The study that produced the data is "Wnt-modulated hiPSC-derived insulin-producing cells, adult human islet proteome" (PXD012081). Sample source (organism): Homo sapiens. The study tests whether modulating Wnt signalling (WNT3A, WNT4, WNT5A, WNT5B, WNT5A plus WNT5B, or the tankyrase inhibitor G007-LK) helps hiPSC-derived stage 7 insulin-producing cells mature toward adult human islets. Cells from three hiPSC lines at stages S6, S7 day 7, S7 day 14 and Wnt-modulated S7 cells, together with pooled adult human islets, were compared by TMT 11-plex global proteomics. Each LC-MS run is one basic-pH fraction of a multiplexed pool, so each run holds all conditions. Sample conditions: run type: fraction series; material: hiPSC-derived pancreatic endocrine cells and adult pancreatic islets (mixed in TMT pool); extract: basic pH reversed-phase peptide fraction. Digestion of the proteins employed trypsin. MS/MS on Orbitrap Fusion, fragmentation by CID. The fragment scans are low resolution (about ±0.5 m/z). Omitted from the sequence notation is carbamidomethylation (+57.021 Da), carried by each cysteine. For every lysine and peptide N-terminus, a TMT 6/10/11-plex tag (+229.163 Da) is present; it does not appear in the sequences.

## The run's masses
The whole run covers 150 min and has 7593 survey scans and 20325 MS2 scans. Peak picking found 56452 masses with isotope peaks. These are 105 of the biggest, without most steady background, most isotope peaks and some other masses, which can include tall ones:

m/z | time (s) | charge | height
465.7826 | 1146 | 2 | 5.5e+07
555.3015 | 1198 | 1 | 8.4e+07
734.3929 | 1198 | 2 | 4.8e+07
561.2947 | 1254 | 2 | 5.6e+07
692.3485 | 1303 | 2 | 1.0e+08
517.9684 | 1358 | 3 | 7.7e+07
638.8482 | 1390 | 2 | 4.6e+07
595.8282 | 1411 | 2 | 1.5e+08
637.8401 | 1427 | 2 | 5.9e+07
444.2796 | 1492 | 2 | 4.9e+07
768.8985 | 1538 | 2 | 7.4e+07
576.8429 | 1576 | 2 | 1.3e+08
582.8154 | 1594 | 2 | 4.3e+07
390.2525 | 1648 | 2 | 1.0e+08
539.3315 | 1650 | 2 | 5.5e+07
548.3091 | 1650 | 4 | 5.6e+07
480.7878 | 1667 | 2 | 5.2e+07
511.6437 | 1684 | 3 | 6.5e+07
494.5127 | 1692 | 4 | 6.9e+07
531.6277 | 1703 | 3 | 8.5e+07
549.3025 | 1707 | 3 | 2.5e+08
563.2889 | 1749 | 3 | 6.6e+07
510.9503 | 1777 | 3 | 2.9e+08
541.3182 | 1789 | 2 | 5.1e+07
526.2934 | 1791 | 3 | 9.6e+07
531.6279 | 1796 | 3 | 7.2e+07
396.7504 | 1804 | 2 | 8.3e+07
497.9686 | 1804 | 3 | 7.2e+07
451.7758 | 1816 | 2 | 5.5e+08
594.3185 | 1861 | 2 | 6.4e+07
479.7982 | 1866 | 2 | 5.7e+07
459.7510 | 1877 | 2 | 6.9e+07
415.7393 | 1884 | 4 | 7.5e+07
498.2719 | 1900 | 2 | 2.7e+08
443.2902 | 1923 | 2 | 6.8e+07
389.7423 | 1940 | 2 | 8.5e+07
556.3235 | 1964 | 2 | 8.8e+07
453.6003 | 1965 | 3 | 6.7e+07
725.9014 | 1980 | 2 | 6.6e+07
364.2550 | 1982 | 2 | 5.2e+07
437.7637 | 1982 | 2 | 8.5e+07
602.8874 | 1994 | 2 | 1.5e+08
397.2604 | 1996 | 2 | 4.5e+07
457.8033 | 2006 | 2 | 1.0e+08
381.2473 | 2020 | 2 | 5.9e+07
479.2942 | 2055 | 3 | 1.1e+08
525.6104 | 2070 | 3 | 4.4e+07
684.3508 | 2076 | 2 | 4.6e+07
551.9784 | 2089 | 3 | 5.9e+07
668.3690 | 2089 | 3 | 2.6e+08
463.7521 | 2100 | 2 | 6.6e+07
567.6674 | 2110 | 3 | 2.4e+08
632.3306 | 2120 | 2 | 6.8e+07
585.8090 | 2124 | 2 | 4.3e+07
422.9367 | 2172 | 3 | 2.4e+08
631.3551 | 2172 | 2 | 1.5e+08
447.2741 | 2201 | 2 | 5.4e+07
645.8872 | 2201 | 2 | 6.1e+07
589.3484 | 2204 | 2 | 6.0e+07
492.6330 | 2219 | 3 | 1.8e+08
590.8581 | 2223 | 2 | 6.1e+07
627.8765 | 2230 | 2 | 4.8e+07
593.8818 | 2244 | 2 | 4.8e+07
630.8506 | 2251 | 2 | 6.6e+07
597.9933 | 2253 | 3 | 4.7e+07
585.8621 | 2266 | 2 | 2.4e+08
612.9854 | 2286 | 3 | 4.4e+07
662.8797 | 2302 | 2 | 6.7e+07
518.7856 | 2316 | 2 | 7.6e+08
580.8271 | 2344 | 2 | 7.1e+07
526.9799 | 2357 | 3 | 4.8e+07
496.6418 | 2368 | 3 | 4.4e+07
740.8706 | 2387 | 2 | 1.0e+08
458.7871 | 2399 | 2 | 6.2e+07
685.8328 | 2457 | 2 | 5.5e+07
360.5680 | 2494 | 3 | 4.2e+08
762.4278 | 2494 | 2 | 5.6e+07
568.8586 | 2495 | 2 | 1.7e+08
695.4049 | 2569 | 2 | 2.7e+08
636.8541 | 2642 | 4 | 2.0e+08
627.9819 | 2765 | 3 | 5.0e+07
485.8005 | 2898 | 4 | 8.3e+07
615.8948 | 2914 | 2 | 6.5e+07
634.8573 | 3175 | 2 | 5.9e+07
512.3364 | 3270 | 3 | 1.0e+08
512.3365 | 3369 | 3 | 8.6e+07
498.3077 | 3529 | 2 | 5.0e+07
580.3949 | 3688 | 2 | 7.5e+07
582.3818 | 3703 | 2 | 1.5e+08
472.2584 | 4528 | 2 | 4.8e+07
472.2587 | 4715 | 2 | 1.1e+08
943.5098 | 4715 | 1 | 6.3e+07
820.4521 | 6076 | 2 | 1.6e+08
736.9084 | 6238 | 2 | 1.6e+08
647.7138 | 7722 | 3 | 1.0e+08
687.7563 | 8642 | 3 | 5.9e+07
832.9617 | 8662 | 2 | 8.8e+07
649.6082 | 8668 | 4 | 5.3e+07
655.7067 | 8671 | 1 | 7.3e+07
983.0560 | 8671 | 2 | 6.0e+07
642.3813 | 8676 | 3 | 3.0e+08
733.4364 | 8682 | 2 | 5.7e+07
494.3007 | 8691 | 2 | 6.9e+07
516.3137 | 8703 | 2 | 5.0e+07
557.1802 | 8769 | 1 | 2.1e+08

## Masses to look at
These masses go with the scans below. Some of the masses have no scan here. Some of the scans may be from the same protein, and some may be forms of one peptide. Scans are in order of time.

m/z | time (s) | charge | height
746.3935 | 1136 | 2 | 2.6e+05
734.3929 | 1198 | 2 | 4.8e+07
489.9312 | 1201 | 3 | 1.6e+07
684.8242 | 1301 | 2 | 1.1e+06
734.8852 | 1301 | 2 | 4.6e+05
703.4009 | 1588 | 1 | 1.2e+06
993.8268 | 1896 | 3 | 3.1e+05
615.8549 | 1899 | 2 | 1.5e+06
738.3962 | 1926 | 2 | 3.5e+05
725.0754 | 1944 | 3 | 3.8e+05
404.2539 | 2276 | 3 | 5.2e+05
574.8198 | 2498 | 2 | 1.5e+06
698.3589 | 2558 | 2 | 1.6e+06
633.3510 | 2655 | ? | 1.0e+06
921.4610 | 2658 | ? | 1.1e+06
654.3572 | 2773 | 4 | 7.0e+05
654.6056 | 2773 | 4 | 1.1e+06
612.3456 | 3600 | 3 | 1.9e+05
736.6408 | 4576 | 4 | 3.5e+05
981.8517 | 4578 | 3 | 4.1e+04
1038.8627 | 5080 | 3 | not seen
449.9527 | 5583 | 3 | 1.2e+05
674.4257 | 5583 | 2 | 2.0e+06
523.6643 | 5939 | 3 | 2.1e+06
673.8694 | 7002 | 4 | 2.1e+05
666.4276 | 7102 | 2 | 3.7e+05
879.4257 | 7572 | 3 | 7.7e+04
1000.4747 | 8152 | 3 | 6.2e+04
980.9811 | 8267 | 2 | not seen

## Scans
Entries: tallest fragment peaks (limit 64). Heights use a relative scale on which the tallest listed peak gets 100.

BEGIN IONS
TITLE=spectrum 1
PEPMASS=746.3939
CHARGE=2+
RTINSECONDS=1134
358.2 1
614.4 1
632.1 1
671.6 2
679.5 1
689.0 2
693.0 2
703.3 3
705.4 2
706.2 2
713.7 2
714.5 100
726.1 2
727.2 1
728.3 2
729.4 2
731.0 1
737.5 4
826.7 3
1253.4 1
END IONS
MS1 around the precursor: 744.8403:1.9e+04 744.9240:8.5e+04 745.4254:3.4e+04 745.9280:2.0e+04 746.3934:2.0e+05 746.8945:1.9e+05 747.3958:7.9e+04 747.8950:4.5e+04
Matched peaks: [(614.4, "b3"), (826.7, "b5"), (737.5, "parent-H2O++")]
Peptide matches: {"QQQLVSGM[Oxidation]AER": "highly likely, 90%"}
Protein: Formin-binding protein 4 (FNBP4, Q8N3X1)

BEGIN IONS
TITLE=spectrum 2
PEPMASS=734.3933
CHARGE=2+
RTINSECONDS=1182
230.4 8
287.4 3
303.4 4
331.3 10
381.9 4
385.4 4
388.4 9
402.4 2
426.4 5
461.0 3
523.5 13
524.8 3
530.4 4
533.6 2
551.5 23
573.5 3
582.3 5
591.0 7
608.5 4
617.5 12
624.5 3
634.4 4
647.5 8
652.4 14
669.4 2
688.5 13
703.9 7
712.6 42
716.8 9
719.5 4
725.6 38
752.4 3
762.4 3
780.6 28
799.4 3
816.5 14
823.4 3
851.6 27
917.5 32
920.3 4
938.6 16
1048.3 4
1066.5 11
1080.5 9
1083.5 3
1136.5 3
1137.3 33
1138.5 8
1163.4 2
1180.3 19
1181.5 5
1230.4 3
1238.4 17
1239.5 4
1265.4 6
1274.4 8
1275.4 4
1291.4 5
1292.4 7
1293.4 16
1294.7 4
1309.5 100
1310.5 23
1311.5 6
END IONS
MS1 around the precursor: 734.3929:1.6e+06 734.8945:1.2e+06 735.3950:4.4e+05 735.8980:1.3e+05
Matched peaks: [(402.4, "y3"), (530.4, "y4"), (617.5, "y5"), (688.5, "y6"), (816.5, "y7"), (917.5, "y8"), (1080.5, "y9"), (1137.3, "y10"), (331.3, "b1"), (388.4, "b2"), (551.5, "b3"), (652.4, "b4"), (780.6, "b5"), (851.6, "b6"), (938.6, "b7"), (1066.5, "b8"), (385.4, "y3-NH3"), (634.4, "b4-H2O"), (762.4, "b5-H2O"), (303.4, "a1"), (523.5, "a3"), (624.5, "a4"), (725.6, "parent-H2O++"), (1138.5, "y10 M+1")]
Peptide matches: {"TGYTQASQNIR": "almost certain, 99%"}
Protein: Pancreatic triacylglycerol lipase (PNLIP, P16233)

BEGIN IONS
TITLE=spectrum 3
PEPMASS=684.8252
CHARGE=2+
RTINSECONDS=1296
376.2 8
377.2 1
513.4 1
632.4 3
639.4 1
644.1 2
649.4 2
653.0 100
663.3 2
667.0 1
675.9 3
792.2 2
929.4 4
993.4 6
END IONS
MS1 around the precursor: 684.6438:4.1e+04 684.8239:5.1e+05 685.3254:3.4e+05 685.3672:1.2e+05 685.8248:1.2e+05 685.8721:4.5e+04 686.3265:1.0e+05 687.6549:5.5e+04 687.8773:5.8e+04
Matched peaks: [(376.2, "y4"), (792.2, "y8"), (993.4, "b7"), (675.9, "parent-H2O++")]
Peptide matches: {"M[Oxidation]AEFGPDSGGR": "highly likely, 90%"}
Protein: YEATS domain-containing protein 4 (YEATS4, O95619)

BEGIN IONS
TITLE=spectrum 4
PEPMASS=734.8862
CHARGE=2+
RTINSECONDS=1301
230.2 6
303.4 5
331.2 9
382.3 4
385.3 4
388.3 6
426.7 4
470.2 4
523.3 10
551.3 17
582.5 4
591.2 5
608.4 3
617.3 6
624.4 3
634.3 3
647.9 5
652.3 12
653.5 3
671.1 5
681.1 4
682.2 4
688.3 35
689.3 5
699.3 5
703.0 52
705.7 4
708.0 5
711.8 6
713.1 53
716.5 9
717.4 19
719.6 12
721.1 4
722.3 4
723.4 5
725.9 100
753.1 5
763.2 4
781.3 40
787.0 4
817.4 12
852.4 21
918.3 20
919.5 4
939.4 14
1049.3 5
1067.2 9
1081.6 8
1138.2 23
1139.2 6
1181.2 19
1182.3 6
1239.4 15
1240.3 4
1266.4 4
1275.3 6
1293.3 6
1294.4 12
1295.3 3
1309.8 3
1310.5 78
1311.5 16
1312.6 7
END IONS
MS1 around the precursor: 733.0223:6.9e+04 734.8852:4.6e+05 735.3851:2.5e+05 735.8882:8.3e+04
Relative to scan 2, the neutral mass is about 0.99 Da heavier. Recurring here: scan 2's b1, b2, b3, b4, y5 and y6.
Matched peaks: [(617.3, "y5"), (688.3, "y6"), (817.4, "y7"), (918.3, "y8"), (1081.6, "y9"), (1138.2, "y10"), (331.2, "b1"), (388.3, "b2"), (551.3, "b3"), (652.3, "b4"), (781.3, "b5"), (852.4, "b6"), (939.4, "b7"), (1294.4, "b10"), (385.3, "y3-NH3"), (634.3, "b4-H2O"), (763.2, "b5-H2O"), (1049.3, "b8-H2O"), (523.3, "a3"), (624.4, "a4"), (725.9, "parent-H2O++"), (689.3, "y6 M+1"), (919.5, "y8 M+1"), (1139.2, "y10 M+1"), (1295.3, "b10 M+1")]
Peptide matches: {"TGYTQ[Deamidated]ASQNIR": "almost certain, 99%"}
Protein: Pancreatic triacylglycerol lipase (PNLIP, P16233)

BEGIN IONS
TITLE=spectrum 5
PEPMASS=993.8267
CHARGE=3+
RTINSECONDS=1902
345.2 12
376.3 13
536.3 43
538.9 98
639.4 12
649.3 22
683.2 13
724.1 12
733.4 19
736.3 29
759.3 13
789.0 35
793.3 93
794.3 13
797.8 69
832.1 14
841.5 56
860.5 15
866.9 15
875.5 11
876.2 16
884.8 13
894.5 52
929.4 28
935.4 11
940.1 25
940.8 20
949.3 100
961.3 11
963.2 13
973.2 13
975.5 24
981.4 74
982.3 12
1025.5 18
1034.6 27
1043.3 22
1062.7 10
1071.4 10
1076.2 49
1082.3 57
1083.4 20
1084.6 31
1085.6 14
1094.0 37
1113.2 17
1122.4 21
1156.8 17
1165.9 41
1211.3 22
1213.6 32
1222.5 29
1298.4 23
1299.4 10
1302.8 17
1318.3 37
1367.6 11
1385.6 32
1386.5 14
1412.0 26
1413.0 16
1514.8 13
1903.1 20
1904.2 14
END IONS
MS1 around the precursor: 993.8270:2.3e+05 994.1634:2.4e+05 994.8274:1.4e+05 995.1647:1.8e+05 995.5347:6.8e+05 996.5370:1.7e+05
Matched peaks: [(376.3, "y1"), (536.3, "y2"), (649.3, "y3"), (736.3, "y4"), (793.3, "y5"), (894.5, "y6"), (981.4, "y7"), (1082.3, "y8"), (1211.3, "y9"), (1298.4, "y10"), (1385.6, "y11"), (1514.8, "y12"), (1318.3, "y21++"), (345.2, "b1"), (860.5, "b4"), (961.3, "b5"), (538.9, "b6++"), (639.4, "b8++"), (683.2, "b9++"), (733.4, "b10++"), (797.8, "b11++"), (841.5, "b12++"), (884.8, "b13++"), (949.3, "b14++"), (1043.3, "b16++"), (1094.0, "b17++"), (1122.4, "b18++"), (1165.9, "b19++"), (1222.5, "b20++"), (1302.8, "b21++"), (1367.6, "y11-H2O"), (789.0, "b11-H2O++"), (1034.6, "b16-H2O++"), (1213.6, "b20-H2O++"), (794.3, "y5 M+1"), (982.3, "y7 M+1"), (1083.4, "y8 M+1"), (1299.4, "y10 M+1"), (1386.5, "y11 M+1")]
Peptide matches: {"DKTGTDSNSTESSETSTGSLCK": "almost certain, 99%"}
Protein: Formin-binding protein 4 (FNBP4, Q8N3X1)

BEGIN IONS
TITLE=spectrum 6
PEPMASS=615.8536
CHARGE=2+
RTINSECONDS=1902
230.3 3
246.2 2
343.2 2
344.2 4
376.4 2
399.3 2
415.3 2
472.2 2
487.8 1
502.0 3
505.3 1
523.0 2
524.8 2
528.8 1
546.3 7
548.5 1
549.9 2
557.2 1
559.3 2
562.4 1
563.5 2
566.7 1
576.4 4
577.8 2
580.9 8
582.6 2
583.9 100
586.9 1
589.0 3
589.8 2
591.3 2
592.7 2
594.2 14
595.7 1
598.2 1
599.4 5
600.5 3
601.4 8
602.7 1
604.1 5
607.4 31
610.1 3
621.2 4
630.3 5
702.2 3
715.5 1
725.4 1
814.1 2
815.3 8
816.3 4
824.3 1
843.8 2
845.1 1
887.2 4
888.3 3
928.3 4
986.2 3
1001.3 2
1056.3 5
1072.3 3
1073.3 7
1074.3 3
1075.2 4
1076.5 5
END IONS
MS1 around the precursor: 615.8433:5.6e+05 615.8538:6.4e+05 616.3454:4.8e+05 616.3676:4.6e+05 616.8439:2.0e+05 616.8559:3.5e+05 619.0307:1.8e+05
Matched peaks: [(630.3, "y5"), (887.2, "y8"), (344.2, "b1"), (601.4, "b4"), (702.2, "b5"), (815.3, "b6"), (928.3, "b7"), (1056.3, "b8")]
Peptide matches: {"NAGETLLQR": "almost certain, 99%"}
Protein: BCL-6 corepressor-like protein 1 (BCORL1, Q5H9F3) (or a close relative)

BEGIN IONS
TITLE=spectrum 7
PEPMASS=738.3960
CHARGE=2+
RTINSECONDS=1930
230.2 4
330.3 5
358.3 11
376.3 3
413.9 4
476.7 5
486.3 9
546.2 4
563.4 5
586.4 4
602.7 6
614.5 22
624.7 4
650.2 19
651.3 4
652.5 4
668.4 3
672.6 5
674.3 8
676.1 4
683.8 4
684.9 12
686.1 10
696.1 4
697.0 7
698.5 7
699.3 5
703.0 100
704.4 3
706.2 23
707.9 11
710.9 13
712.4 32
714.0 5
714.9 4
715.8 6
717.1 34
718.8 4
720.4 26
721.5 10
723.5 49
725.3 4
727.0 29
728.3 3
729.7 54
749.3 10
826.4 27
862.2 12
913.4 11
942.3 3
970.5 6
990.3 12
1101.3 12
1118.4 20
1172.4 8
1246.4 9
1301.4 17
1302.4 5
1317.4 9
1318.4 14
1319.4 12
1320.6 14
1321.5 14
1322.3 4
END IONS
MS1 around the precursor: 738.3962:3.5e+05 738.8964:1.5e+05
Matched peaks: [(650.2, "y6"), (749.3, "y7"), (862.2, "y8"), (990.3, "y9"), (1118.4, "y10"), (358.3, "b1"), (486.3, "b2"), (826.4, "b5"), (913.4, "b6"), (970.5, "b7"), (1172.4, "b9"), (1301.4, "b10"), (546.2, "y5-NH3"), (330.3, "a1"), (586.4, "a3"), (1101.3, "b8 or y10-NH3"), (729.7, "parent-H2O++"), (651.3, "y6 M+1"), (1302.4, "b10 M+1")]
Peptide matches: {"QQQLVSGMAER": "almost certain, 99%"}
Protein: Formin-binding protein 4 (FNBP4, Q8N3X1)

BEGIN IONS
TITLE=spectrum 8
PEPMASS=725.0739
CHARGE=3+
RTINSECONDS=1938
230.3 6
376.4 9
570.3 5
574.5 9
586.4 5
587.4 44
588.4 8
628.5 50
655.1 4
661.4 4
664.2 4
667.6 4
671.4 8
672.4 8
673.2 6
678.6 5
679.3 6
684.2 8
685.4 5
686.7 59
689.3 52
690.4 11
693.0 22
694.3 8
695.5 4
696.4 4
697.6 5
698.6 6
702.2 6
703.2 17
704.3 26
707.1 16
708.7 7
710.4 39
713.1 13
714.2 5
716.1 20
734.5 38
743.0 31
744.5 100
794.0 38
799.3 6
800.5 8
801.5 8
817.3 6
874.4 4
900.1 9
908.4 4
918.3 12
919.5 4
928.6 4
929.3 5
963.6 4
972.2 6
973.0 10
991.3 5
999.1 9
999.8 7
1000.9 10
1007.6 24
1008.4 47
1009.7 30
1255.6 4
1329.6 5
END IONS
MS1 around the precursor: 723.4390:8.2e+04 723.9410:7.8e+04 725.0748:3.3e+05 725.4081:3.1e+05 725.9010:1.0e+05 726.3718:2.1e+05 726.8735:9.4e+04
Matched peaks: [(376.4, "y1"), (587.4, "y3"), (801.5, "y5"), (628.5, "y7++"), (743.0, "y9++"), (929.3, "y13++"), (574.5, "b4"), (689.3, "b5"), (817.3, "b6"), (918.3, "b7"), (744.5, "b10++"), (794.0, "b11++"), (570.3, "y3-NH3"), (671.4, "b5-H2O"), (799.3, "b6-H2O"), (661.4, "a5"), (686.7, "y4 or b9++"), (588.4, "y3 M+1"), (690.4, "b5 M+1"), (919.5, "b7 M+1")]
Peptide matches: {"SGAEDQTPKDVPNK": "almost certain, 99%"}
Protein: Trans-Golgi network integral membrane protein 2 (TGOLN2, O43493)

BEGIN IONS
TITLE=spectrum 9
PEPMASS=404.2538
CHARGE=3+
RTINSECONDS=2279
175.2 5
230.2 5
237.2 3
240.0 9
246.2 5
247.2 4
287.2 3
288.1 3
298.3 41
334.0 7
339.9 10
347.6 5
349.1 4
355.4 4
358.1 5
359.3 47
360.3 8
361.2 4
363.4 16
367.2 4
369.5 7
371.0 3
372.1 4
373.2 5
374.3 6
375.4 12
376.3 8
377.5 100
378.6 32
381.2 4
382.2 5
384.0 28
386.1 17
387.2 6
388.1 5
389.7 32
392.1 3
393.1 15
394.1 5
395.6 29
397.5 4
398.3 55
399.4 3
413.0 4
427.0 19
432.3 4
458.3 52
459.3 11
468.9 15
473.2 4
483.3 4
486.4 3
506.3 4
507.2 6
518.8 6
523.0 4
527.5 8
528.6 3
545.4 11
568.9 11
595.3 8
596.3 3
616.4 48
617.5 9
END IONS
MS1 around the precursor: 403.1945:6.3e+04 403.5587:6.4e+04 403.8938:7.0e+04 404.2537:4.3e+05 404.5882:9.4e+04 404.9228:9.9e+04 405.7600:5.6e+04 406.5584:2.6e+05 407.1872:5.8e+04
Matched peaks: [(175.2, "y1"), (246.2, "y2"), (359.3, "y3"), (458.3, "y4"), (595.3, "y5"), (298.3, "y5++"), (432.3, "b2"), (545.4, "b3"), (616.4, "b4"), (377.5, "b5++"), (427.0, "b6++"), (398.3, "parent-H2O+++"), (360.3, "y3 M+1"), (459.3, "y4 M+1"), (596.3, "y5 M+1"), (617.5, "b4 M+1")]
Peptide matches: {"TTLAHVIAR": "almost certain, 99%"}
Protein: Chromosome transmission fidelity protein 18 homolog (CHTF18, Q8WVB6)

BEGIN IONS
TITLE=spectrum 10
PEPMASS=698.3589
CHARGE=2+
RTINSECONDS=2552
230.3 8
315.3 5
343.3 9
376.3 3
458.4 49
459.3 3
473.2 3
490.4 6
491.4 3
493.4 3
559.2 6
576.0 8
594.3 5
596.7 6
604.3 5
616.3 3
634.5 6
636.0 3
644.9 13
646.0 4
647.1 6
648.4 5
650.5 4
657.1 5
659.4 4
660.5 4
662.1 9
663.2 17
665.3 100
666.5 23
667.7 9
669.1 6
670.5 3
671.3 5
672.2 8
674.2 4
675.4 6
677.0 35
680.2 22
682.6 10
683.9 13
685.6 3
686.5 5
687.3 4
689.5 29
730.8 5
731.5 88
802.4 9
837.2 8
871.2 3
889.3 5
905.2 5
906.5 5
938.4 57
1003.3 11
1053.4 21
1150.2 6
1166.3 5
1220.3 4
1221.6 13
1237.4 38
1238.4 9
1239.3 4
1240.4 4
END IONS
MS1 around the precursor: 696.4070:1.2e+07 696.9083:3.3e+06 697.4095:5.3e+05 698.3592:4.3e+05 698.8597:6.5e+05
Matched peaks: [(594.3, "y5"), (665.3, "y6"), (837.2, "y8"), (938.4, "y9"), (1053.4, "y10"), (343.3, "b1"), (458.4, "b2"), (559.2, "b3"), (616.3, "b4"), (731.5, "b5"), (802.4, "b6"), (889.3, "b7"), (1003.3, "b8"), (1221.6, "b10"), (376.3, "y3-NH3"), (648.4, "y6-NH3"), (315.3, "a1"), (689.5, "parent-H2O++"), (459.3, "b2 M+1"), (666.5, "y6 M+1")]
Peptide matches: {"LDTGDASNFAR": "almost certain, 99%"}
Protein: Pancreatic triacylglycerol lipase (PNLIP, P16233)

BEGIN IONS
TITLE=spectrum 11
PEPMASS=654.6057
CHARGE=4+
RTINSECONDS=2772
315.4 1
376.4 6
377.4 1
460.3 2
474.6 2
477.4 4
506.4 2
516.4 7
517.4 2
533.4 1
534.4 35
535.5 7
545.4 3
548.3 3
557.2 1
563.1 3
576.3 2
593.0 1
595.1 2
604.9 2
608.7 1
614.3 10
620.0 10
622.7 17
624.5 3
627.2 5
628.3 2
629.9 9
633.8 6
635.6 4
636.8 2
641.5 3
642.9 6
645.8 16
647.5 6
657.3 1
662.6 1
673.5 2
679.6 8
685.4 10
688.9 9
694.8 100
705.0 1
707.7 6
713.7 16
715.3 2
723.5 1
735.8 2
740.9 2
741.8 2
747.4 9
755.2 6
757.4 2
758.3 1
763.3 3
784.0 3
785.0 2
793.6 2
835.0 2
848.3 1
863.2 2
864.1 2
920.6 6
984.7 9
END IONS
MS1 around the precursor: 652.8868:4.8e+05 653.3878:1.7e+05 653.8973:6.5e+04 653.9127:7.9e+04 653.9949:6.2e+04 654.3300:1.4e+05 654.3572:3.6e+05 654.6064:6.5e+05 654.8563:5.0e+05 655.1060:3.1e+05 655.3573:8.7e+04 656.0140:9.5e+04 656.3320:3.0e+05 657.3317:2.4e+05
Matched peaks: [(376.4, "y1"), (477.4, "y2"), (534.4, "y3"), (647.5, "y4"), (506.4, "b6++"), (563.1, "b7++"), (755.2, "b11++"), (984.7, "b15++"), (713.7, "b17+++"), (460.3, "y2-NH3"), (614.3, "y15+++ or b14+++"), (694.8, "y17+++ or b16+++"), (747.4, "b18+++ or a4"), (535.5, "y3 M+1")]
Peptide matches: {"M[Oxidation]REIVHIQAGQCGNQIGTK as its M+1 isotope": "almost certain, 98%"}
Protein: Tubulin beta-6 chain (TUBB6, Q9BUF5)

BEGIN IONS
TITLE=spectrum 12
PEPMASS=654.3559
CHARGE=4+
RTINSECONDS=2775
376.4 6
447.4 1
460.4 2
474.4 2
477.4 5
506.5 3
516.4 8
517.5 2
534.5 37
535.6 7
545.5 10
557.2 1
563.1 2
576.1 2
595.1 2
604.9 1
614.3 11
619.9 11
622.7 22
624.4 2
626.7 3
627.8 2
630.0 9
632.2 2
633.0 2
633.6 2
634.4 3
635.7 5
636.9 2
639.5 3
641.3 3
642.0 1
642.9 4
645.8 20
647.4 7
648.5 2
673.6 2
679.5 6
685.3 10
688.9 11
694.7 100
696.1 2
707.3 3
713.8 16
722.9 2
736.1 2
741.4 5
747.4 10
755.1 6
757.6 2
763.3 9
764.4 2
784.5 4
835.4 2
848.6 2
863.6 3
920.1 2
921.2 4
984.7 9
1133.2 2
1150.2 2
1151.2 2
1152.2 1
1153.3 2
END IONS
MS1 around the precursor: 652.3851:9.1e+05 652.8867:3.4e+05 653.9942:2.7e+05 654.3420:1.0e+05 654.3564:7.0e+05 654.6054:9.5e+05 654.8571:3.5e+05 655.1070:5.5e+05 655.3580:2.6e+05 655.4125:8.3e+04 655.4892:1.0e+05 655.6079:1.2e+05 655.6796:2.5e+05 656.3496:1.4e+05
Matched peaks: [(376.4, "y1"), (477.4, "y2"), (534.5, "y3"), (647.4, "y4"), (506.5, "b6++"), (563.1, "b7++"), (755.1, "b11++"), (863.6, "b13++"), (984.7, "b15++"), (694.7, "b16+++"), (713.8, "b17+++"), (460.4, "y2-NH3"), (634.4, "a3"), (614.3, "y15+++ or b14+++"), (747.4, "b18+++ or a4"), (535.6, "y3 M+1"), (648.5, "y4 M+1")]
Peptide matches: {"M[Oxidation]REIVHIQAGQCGNQIGTK": "almost certain, 99%"}
Protein: Tubulin beta-6 chain (TUBB6, Q9BUF5)

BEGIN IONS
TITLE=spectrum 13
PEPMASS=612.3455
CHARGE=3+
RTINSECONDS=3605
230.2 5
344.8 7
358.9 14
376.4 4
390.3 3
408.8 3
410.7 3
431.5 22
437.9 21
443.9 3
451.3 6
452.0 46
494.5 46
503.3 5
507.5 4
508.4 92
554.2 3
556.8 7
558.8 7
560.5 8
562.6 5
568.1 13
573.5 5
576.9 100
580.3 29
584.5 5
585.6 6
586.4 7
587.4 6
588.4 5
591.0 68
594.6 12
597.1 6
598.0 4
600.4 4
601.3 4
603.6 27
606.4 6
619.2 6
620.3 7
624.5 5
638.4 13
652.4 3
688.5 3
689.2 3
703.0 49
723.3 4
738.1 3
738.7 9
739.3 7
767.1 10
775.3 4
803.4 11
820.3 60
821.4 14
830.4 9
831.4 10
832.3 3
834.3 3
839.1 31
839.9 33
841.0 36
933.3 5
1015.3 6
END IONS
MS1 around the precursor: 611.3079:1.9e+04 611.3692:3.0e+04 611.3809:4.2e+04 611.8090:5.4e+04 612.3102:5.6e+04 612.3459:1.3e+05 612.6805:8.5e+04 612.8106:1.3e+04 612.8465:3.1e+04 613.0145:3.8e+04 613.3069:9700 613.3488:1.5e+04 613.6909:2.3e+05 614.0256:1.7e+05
Matched peaks: [(431.5, "y4"), (723.3, "y6"), (820.3, "y7"), (410.7, "y7++"), (358.9, "b2++"), (452.0, "b3++"), (508.4, "b4++"), (638.4, "b6++"), (703.0, "b7++"), (738.7, "b8++"), (767.1, "b9++"), (831.4, "b10++"), (803.4, "y7-NH3"), (688.5, "a2"), (560.5, "y9++ or y5"), (821.4, "y7 M+1")]
Peptide matches: {"EKWLPYEAGQR": "almost certain, 99%"}
Protein: Desmoplakin (DSP, P15924)

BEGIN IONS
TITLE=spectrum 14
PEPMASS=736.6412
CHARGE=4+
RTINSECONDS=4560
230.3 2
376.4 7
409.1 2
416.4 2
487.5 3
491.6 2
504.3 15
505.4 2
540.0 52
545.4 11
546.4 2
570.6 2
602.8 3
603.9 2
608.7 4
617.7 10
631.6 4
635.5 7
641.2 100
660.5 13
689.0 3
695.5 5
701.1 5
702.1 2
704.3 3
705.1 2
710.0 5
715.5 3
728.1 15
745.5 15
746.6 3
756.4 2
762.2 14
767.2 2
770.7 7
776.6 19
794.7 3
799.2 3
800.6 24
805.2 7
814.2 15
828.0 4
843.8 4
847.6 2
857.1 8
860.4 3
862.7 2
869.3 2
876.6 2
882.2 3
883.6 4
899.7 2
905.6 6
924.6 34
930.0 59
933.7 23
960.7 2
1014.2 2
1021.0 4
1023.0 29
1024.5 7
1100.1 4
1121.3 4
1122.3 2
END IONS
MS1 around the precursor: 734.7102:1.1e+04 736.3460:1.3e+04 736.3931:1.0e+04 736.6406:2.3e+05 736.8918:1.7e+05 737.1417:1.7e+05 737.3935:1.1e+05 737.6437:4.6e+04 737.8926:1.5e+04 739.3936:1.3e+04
Matched peaks: [(376.4, "y1"), (504.3, "y2"), (617.7, "y3"), (745.5, "y4"), (933.7, "y11++"), (762.2, "y14+++"), (800.6, "y15+++"), (545.4, "b3"), (660.5, "b4"), (540.0, "b7++"), (641.2, "b12+++"), (1100.1, "b14++"), (776.6, "b15+++"), (814.2, "b16+++"), (857.1, "b17+++"), (487.5, "y2-NH3"), (924.6, "y11-H2O++"), (505.4, "y2 M+1"), (546.4, "b3 M+1"), (746.6, "y4 M+1")]
Peptide matches: {"SVEDRFDQQKNDYDQLQK": "almost certain, 99%"}
Protein: Desmoplakin (DSP, P15924)

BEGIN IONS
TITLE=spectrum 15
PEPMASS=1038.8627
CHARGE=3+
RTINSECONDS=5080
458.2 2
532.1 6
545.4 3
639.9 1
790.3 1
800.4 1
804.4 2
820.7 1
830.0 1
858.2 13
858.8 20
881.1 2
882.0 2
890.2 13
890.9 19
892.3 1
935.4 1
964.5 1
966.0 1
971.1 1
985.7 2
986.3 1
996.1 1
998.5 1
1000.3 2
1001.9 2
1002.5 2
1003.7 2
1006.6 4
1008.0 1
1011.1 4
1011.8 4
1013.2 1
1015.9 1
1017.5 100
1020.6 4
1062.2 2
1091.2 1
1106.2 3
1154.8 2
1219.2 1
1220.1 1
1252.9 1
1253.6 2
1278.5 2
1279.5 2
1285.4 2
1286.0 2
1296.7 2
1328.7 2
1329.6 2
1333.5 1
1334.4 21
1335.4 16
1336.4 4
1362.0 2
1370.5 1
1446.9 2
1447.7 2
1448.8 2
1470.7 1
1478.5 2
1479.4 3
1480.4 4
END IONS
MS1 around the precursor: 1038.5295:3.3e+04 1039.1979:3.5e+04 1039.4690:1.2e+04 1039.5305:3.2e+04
Matched peaks: [(532.1, "y5++"), (890.9, "y11++"), (1011.8, "y13++"), (458.2, "b2"), (545.4, "b3"), (1017.5, "b16-H2O++"), (1334.4, "b19++ or b10")]
Peptide matches: {"VESPGTYQQDPWAM[Oxidation]TDEEKAK as its M+1 isotope": "highly likely, 90%"}
Protein: AH receptor-interacting protein (AIP, O00170)

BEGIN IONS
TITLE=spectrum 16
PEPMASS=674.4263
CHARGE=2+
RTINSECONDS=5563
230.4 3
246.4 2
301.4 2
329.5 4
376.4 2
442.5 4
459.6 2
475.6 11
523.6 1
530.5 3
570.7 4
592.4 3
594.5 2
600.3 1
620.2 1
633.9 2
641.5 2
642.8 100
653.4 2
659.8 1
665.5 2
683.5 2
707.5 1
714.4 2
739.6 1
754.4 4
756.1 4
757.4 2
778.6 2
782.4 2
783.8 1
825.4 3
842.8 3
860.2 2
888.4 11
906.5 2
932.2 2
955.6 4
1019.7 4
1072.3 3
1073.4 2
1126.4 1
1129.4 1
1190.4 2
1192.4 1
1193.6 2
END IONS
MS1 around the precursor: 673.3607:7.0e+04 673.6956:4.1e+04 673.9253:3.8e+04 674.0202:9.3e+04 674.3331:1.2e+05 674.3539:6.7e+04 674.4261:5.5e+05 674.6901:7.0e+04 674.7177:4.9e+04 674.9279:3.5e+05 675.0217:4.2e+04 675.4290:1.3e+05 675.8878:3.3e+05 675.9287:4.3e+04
Matched peaks: [(376.4, "y1"), (594.5, "y3"), (778.6, "y5"), (906.5, "y6"), (1019.7, "y7"), (329.5, "b1"), (442.5, "b2"), (570.7, "b3"), (641.5, "b4"), (754.4, "b5"), (825.4, "b6"), (955.6, "b7-NH3")]
Peptide matches: {"VIQALAM[Oxidation]K": "almost certain, 99%"}
Protein: Leucine-rich PPR motif-containing protein, mitochondrial (LRPPRC, P42704)

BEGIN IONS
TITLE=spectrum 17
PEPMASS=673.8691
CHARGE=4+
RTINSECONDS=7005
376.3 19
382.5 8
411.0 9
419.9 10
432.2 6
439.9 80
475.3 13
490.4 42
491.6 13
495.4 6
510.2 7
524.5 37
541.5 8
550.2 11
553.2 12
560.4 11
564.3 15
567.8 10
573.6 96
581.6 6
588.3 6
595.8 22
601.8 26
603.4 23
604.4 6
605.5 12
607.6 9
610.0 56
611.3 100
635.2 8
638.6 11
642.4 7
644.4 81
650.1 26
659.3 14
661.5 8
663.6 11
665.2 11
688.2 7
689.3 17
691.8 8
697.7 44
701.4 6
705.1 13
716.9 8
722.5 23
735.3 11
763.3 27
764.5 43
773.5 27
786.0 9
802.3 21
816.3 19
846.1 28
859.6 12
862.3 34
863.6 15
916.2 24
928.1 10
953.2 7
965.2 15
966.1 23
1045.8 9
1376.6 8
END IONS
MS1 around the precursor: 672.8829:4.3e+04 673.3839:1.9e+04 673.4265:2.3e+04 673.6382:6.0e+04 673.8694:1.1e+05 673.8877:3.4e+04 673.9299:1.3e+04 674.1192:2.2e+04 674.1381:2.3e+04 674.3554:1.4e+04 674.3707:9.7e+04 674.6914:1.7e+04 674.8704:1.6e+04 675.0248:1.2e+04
Matched peaks: [(376.3, "y1"), (490.4, "y2"), (603.4, "y3"), (763.3, "y4"), (382.5, "y4++"), (928.1, "y11++"), (495.4, "b2"), (419.9, "b5++"), (607.6, "b8++"), (786.0, "b9++"), (524.5, "b9+++"), (859.6, "b10++"), (573.6, "b10+++"), (916.2, "b11++"), (611.3, "b11+++"), (644.4, "b12+++"), (1045.8, "b13++"), (697.7, "b13+++"), (735.3, "b14+++"), (862.3, "y5 or y10++"), (604.4, "y3 M+1")]
Peptide matches: {"QHQNTMEDKFIVCLNK": "almost certain, 99%"}
Protein: DNA-dependent protein kinase catalytic subunit (PRKDC, P78527)

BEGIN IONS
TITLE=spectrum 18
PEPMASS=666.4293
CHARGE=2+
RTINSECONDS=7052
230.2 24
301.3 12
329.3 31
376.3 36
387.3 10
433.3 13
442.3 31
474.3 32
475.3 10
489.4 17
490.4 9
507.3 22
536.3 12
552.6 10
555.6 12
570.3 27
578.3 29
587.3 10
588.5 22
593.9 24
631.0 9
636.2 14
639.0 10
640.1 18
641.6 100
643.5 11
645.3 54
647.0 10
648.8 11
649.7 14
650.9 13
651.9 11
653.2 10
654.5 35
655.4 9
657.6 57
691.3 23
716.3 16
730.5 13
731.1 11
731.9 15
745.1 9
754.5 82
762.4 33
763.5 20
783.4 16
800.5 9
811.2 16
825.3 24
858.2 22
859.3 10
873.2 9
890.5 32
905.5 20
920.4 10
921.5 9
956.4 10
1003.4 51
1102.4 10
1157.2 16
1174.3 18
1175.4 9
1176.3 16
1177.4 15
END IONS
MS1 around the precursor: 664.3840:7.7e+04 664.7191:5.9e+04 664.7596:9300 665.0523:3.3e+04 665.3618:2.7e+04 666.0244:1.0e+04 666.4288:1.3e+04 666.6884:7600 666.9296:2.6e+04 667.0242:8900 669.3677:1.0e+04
Relative to scan 16, the neutral mass is about 15.99 Da lighter. Shared peaks include that scan's b1, b2, b3, b5 and y1. Shifted by that mass: that scan's y3 to 578.3, y5 to 762.4, y6 to 890.5.
Matched peaks: [(376.3, "y1"), (507.3, "y2"), (578.3, "y3"), (691.3, "y4"), (762.4, "y5"), (890.5, "y6"), (329.3, "b1"), (442.3, "b2"), (570.3, "b3"), (754.5, "b5"), (301.3, "a1"), (657.6, "parent-H2O++"), (763.5, "y5 M+1")]
Peptide matches: {"VIQALAMK": "almost certain, 99%"}
Protein: Leucine-rich PPR motif-containing protein, mitochondrial (LRPPRC, P42704)

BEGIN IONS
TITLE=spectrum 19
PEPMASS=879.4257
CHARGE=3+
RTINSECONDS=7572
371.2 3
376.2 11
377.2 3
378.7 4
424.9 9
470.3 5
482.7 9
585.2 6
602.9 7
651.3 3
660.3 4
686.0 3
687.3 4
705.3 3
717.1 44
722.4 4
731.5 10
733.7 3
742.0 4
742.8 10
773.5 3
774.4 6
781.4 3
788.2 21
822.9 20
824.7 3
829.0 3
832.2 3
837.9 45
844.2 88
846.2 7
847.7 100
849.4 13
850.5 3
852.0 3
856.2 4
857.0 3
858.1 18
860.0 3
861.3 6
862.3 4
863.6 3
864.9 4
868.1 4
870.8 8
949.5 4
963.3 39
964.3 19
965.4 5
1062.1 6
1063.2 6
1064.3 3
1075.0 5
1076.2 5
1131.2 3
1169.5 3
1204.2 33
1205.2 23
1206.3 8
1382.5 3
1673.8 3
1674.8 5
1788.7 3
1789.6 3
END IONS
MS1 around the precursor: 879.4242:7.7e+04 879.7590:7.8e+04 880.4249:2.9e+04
Matched peaks: [(424.9, "y5++"), (963.3, "y6"), (482.7, "y6++"), (717.1, "y10++"), (781.4, "y11++"), (832.2, "b4"), (1204.2, "b7"), (651.3, "b8++"), (731.5, "b9++"), (788.2, "b10++"), (1788.7, "b12"), (376.2, "y1 or y4++"), (964.3, "y6 M+1"), (1205.2, "b7 M+1"), (1789.6, "b12 M+1")]
Peptide matches: {"QWQCDQEPCLVDPDM[Oxidation]IK": "highly likely, 90%"}
Protein: Tubulointerstitial nephritis antigen-like (TINAGL1, Q9GZM7)

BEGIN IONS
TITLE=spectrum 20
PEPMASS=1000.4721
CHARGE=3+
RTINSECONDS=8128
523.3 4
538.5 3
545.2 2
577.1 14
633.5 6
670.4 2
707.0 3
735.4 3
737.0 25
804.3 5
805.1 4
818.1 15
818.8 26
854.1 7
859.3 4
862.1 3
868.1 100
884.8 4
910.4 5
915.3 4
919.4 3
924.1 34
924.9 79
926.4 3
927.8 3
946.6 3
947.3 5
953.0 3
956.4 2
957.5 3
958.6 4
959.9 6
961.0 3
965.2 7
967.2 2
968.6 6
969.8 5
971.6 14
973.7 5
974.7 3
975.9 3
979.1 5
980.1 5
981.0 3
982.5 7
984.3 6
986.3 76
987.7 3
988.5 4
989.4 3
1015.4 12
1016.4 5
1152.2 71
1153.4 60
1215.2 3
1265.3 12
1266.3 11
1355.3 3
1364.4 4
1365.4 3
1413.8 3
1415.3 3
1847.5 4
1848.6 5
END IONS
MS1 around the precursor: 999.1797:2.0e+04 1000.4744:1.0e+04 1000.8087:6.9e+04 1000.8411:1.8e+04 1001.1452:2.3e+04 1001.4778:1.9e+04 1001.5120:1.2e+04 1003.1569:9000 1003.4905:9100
Matched peaks: [(1152.2, "y10"), (577.1, "y10++"), (1265.3, "y11"), (1364.4, "y12"), (737.0, "b11++"), (818.8, "b12++"), (868.1, "b13++"), (1847.5, "b14"), (924.9, "b14++"), (1266.3, "y11 M+1"), (1365.4, "y12 M+1"), (1848.6, "b14 M+1")]
Peptide matches: {"GVHPDQETYTDYVIPCFDSVNSAR": "highly likely, 90%"}
Protein: Leucine-rich PPR motif-containing protein, mitochondrial (LRPPRC, P42704)

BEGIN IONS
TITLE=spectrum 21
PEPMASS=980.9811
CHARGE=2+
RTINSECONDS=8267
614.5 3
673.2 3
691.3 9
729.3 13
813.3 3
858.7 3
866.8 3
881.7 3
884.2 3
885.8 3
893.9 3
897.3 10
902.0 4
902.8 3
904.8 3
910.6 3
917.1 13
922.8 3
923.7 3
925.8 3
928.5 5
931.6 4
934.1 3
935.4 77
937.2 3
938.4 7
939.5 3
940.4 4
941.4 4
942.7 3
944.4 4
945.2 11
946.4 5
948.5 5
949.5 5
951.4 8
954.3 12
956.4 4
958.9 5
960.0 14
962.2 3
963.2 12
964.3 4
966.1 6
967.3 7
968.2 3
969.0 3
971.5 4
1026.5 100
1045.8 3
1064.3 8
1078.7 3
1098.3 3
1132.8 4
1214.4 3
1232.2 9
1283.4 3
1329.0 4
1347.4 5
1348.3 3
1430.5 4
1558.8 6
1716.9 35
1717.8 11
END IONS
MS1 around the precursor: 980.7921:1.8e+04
Matched peaks: [(935.4, "y8"), (1064.3, "y9"), (1232.2, "y11"), (1347.4, "y12"), (614.5, "b4"), (729.3, "b5"), (897.3, "b7"), (1026.5, "b8"), (1430.5, "b11"), (1558.8, "b12"), (1716.9, "b14"), (917.1, "y8-H2O"), (1214.4, "y11-H2O"), (1348.3, "y12 M+1"), (1717.8, "b14 M+1")]
Peptide matches: {"ITGLDPAEPCFQGTPE": "almost certain, 99%"}
Protein: Pancreatic triacylglycerol lipase (PNLIP, P16233)

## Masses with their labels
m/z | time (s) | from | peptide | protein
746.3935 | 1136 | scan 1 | QQQLVSGM[Oxidation]AER | FNBP4
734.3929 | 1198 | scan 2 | TGYTQASQNIR | PNLIP
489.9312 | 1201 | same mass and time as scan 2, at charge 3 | TGYTQASQNIR | PNLIP
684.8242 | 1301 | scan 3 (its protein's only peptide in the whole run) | M[Oxidation]AEFGPDSGGR | YEATS4 (rests on one peptide)
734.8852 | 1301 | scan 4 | TGYTQ[Deamidated]ASQNIR | PNLIP
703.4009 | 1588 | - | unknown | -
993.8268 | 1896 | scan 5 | DKTGTDSNSTESSETSTGSLCK | FNBP4
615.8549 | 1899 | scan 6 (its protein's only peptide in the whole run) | NAGETLLQR | BCORL1 (or a close relative) (rests on one peptide)
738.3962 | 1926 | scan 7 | QQQLVSGMAER | FNBP4
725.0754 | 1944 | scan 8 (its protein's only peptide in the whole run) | SGAEDQTPKDVPNK | TGOLN2 (rests on one peptide)
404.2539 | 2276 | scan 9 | TTLAHVIAR | CHTF18
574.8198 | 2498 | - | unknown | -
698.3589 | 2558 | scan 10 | LDTGDASNFAR | PNLIP
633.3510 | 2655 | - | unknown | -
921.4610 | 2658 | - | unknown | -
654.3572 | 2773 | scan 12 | M[Oxidation]REIVHIQAGQCGNQIGTK | TUBB6
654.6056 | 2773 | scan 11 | M[Oxidation]REIVHIQAGQCGNQIGTK as its M+1 isotope | TUBB6
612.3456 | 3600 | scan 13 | EKWLPYEAGQR | DSP
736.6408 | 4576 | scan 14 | SVEDRFDQQKNDYDQLQK | DSP
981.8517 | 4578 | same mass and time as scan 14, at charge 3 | SVEDRFDQQKNDYDQLQK | DSP
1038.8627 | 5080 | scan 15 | VESPGTYQQDPWAM[Oxidation]TDEEKAK as its M+1 isotope | AIP
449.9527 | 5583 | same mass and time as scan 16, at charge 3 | VIQALAM[Oxidation]K | LRPPRC
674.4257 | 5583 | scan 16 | VIQALAM[Oxidation]K | LRPPRC
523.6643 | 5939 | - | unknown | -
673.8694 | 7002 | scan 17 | QHQNTMEDKFIVCLNK | PRKDC
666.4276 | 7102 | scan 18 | VIQALAMK | LRPPRC
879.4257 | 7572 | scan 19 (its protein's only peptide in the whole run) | QWQCDQEPCLVDPDM[Oxidation]IK | TINAGL1 (rests on one peptide)
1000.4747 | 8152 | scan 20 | GVHPDQETYTDYVIPCFDSVNSAR | LRPPRC
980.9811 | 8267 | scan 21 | ITGLDPAEPCFQGTPE | PNLIP

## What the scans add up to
- Scans 1, 5 and 7: 2 peptides of Formin-binding protein 4 (FNBP4, Q8N3X1). These scans cover residues 653-674 and 983-993 of its 1017 residues.
- Scans 2, 4, 10 and 21: 3 peptides of Pancreatic triacylglycerol lipase (PNLIP, P16233). These scans cover residues 129-139, 189-204 and 344-354 of its 465 residues.
- Scans 13 and 14: 2 peptides of Desmoplakin (DSP, P15924). These scans cover residues 1127-1144 and 2715-2725 of its 2871 residues.
- Scans 16, 18 and 20: 2 peptides of Leucine-rich PPR motif-containing protein, mitochondrial (LRPPRC, P42704). These scans cover residues 469-492 and 1145-1152 of its 1394 residues.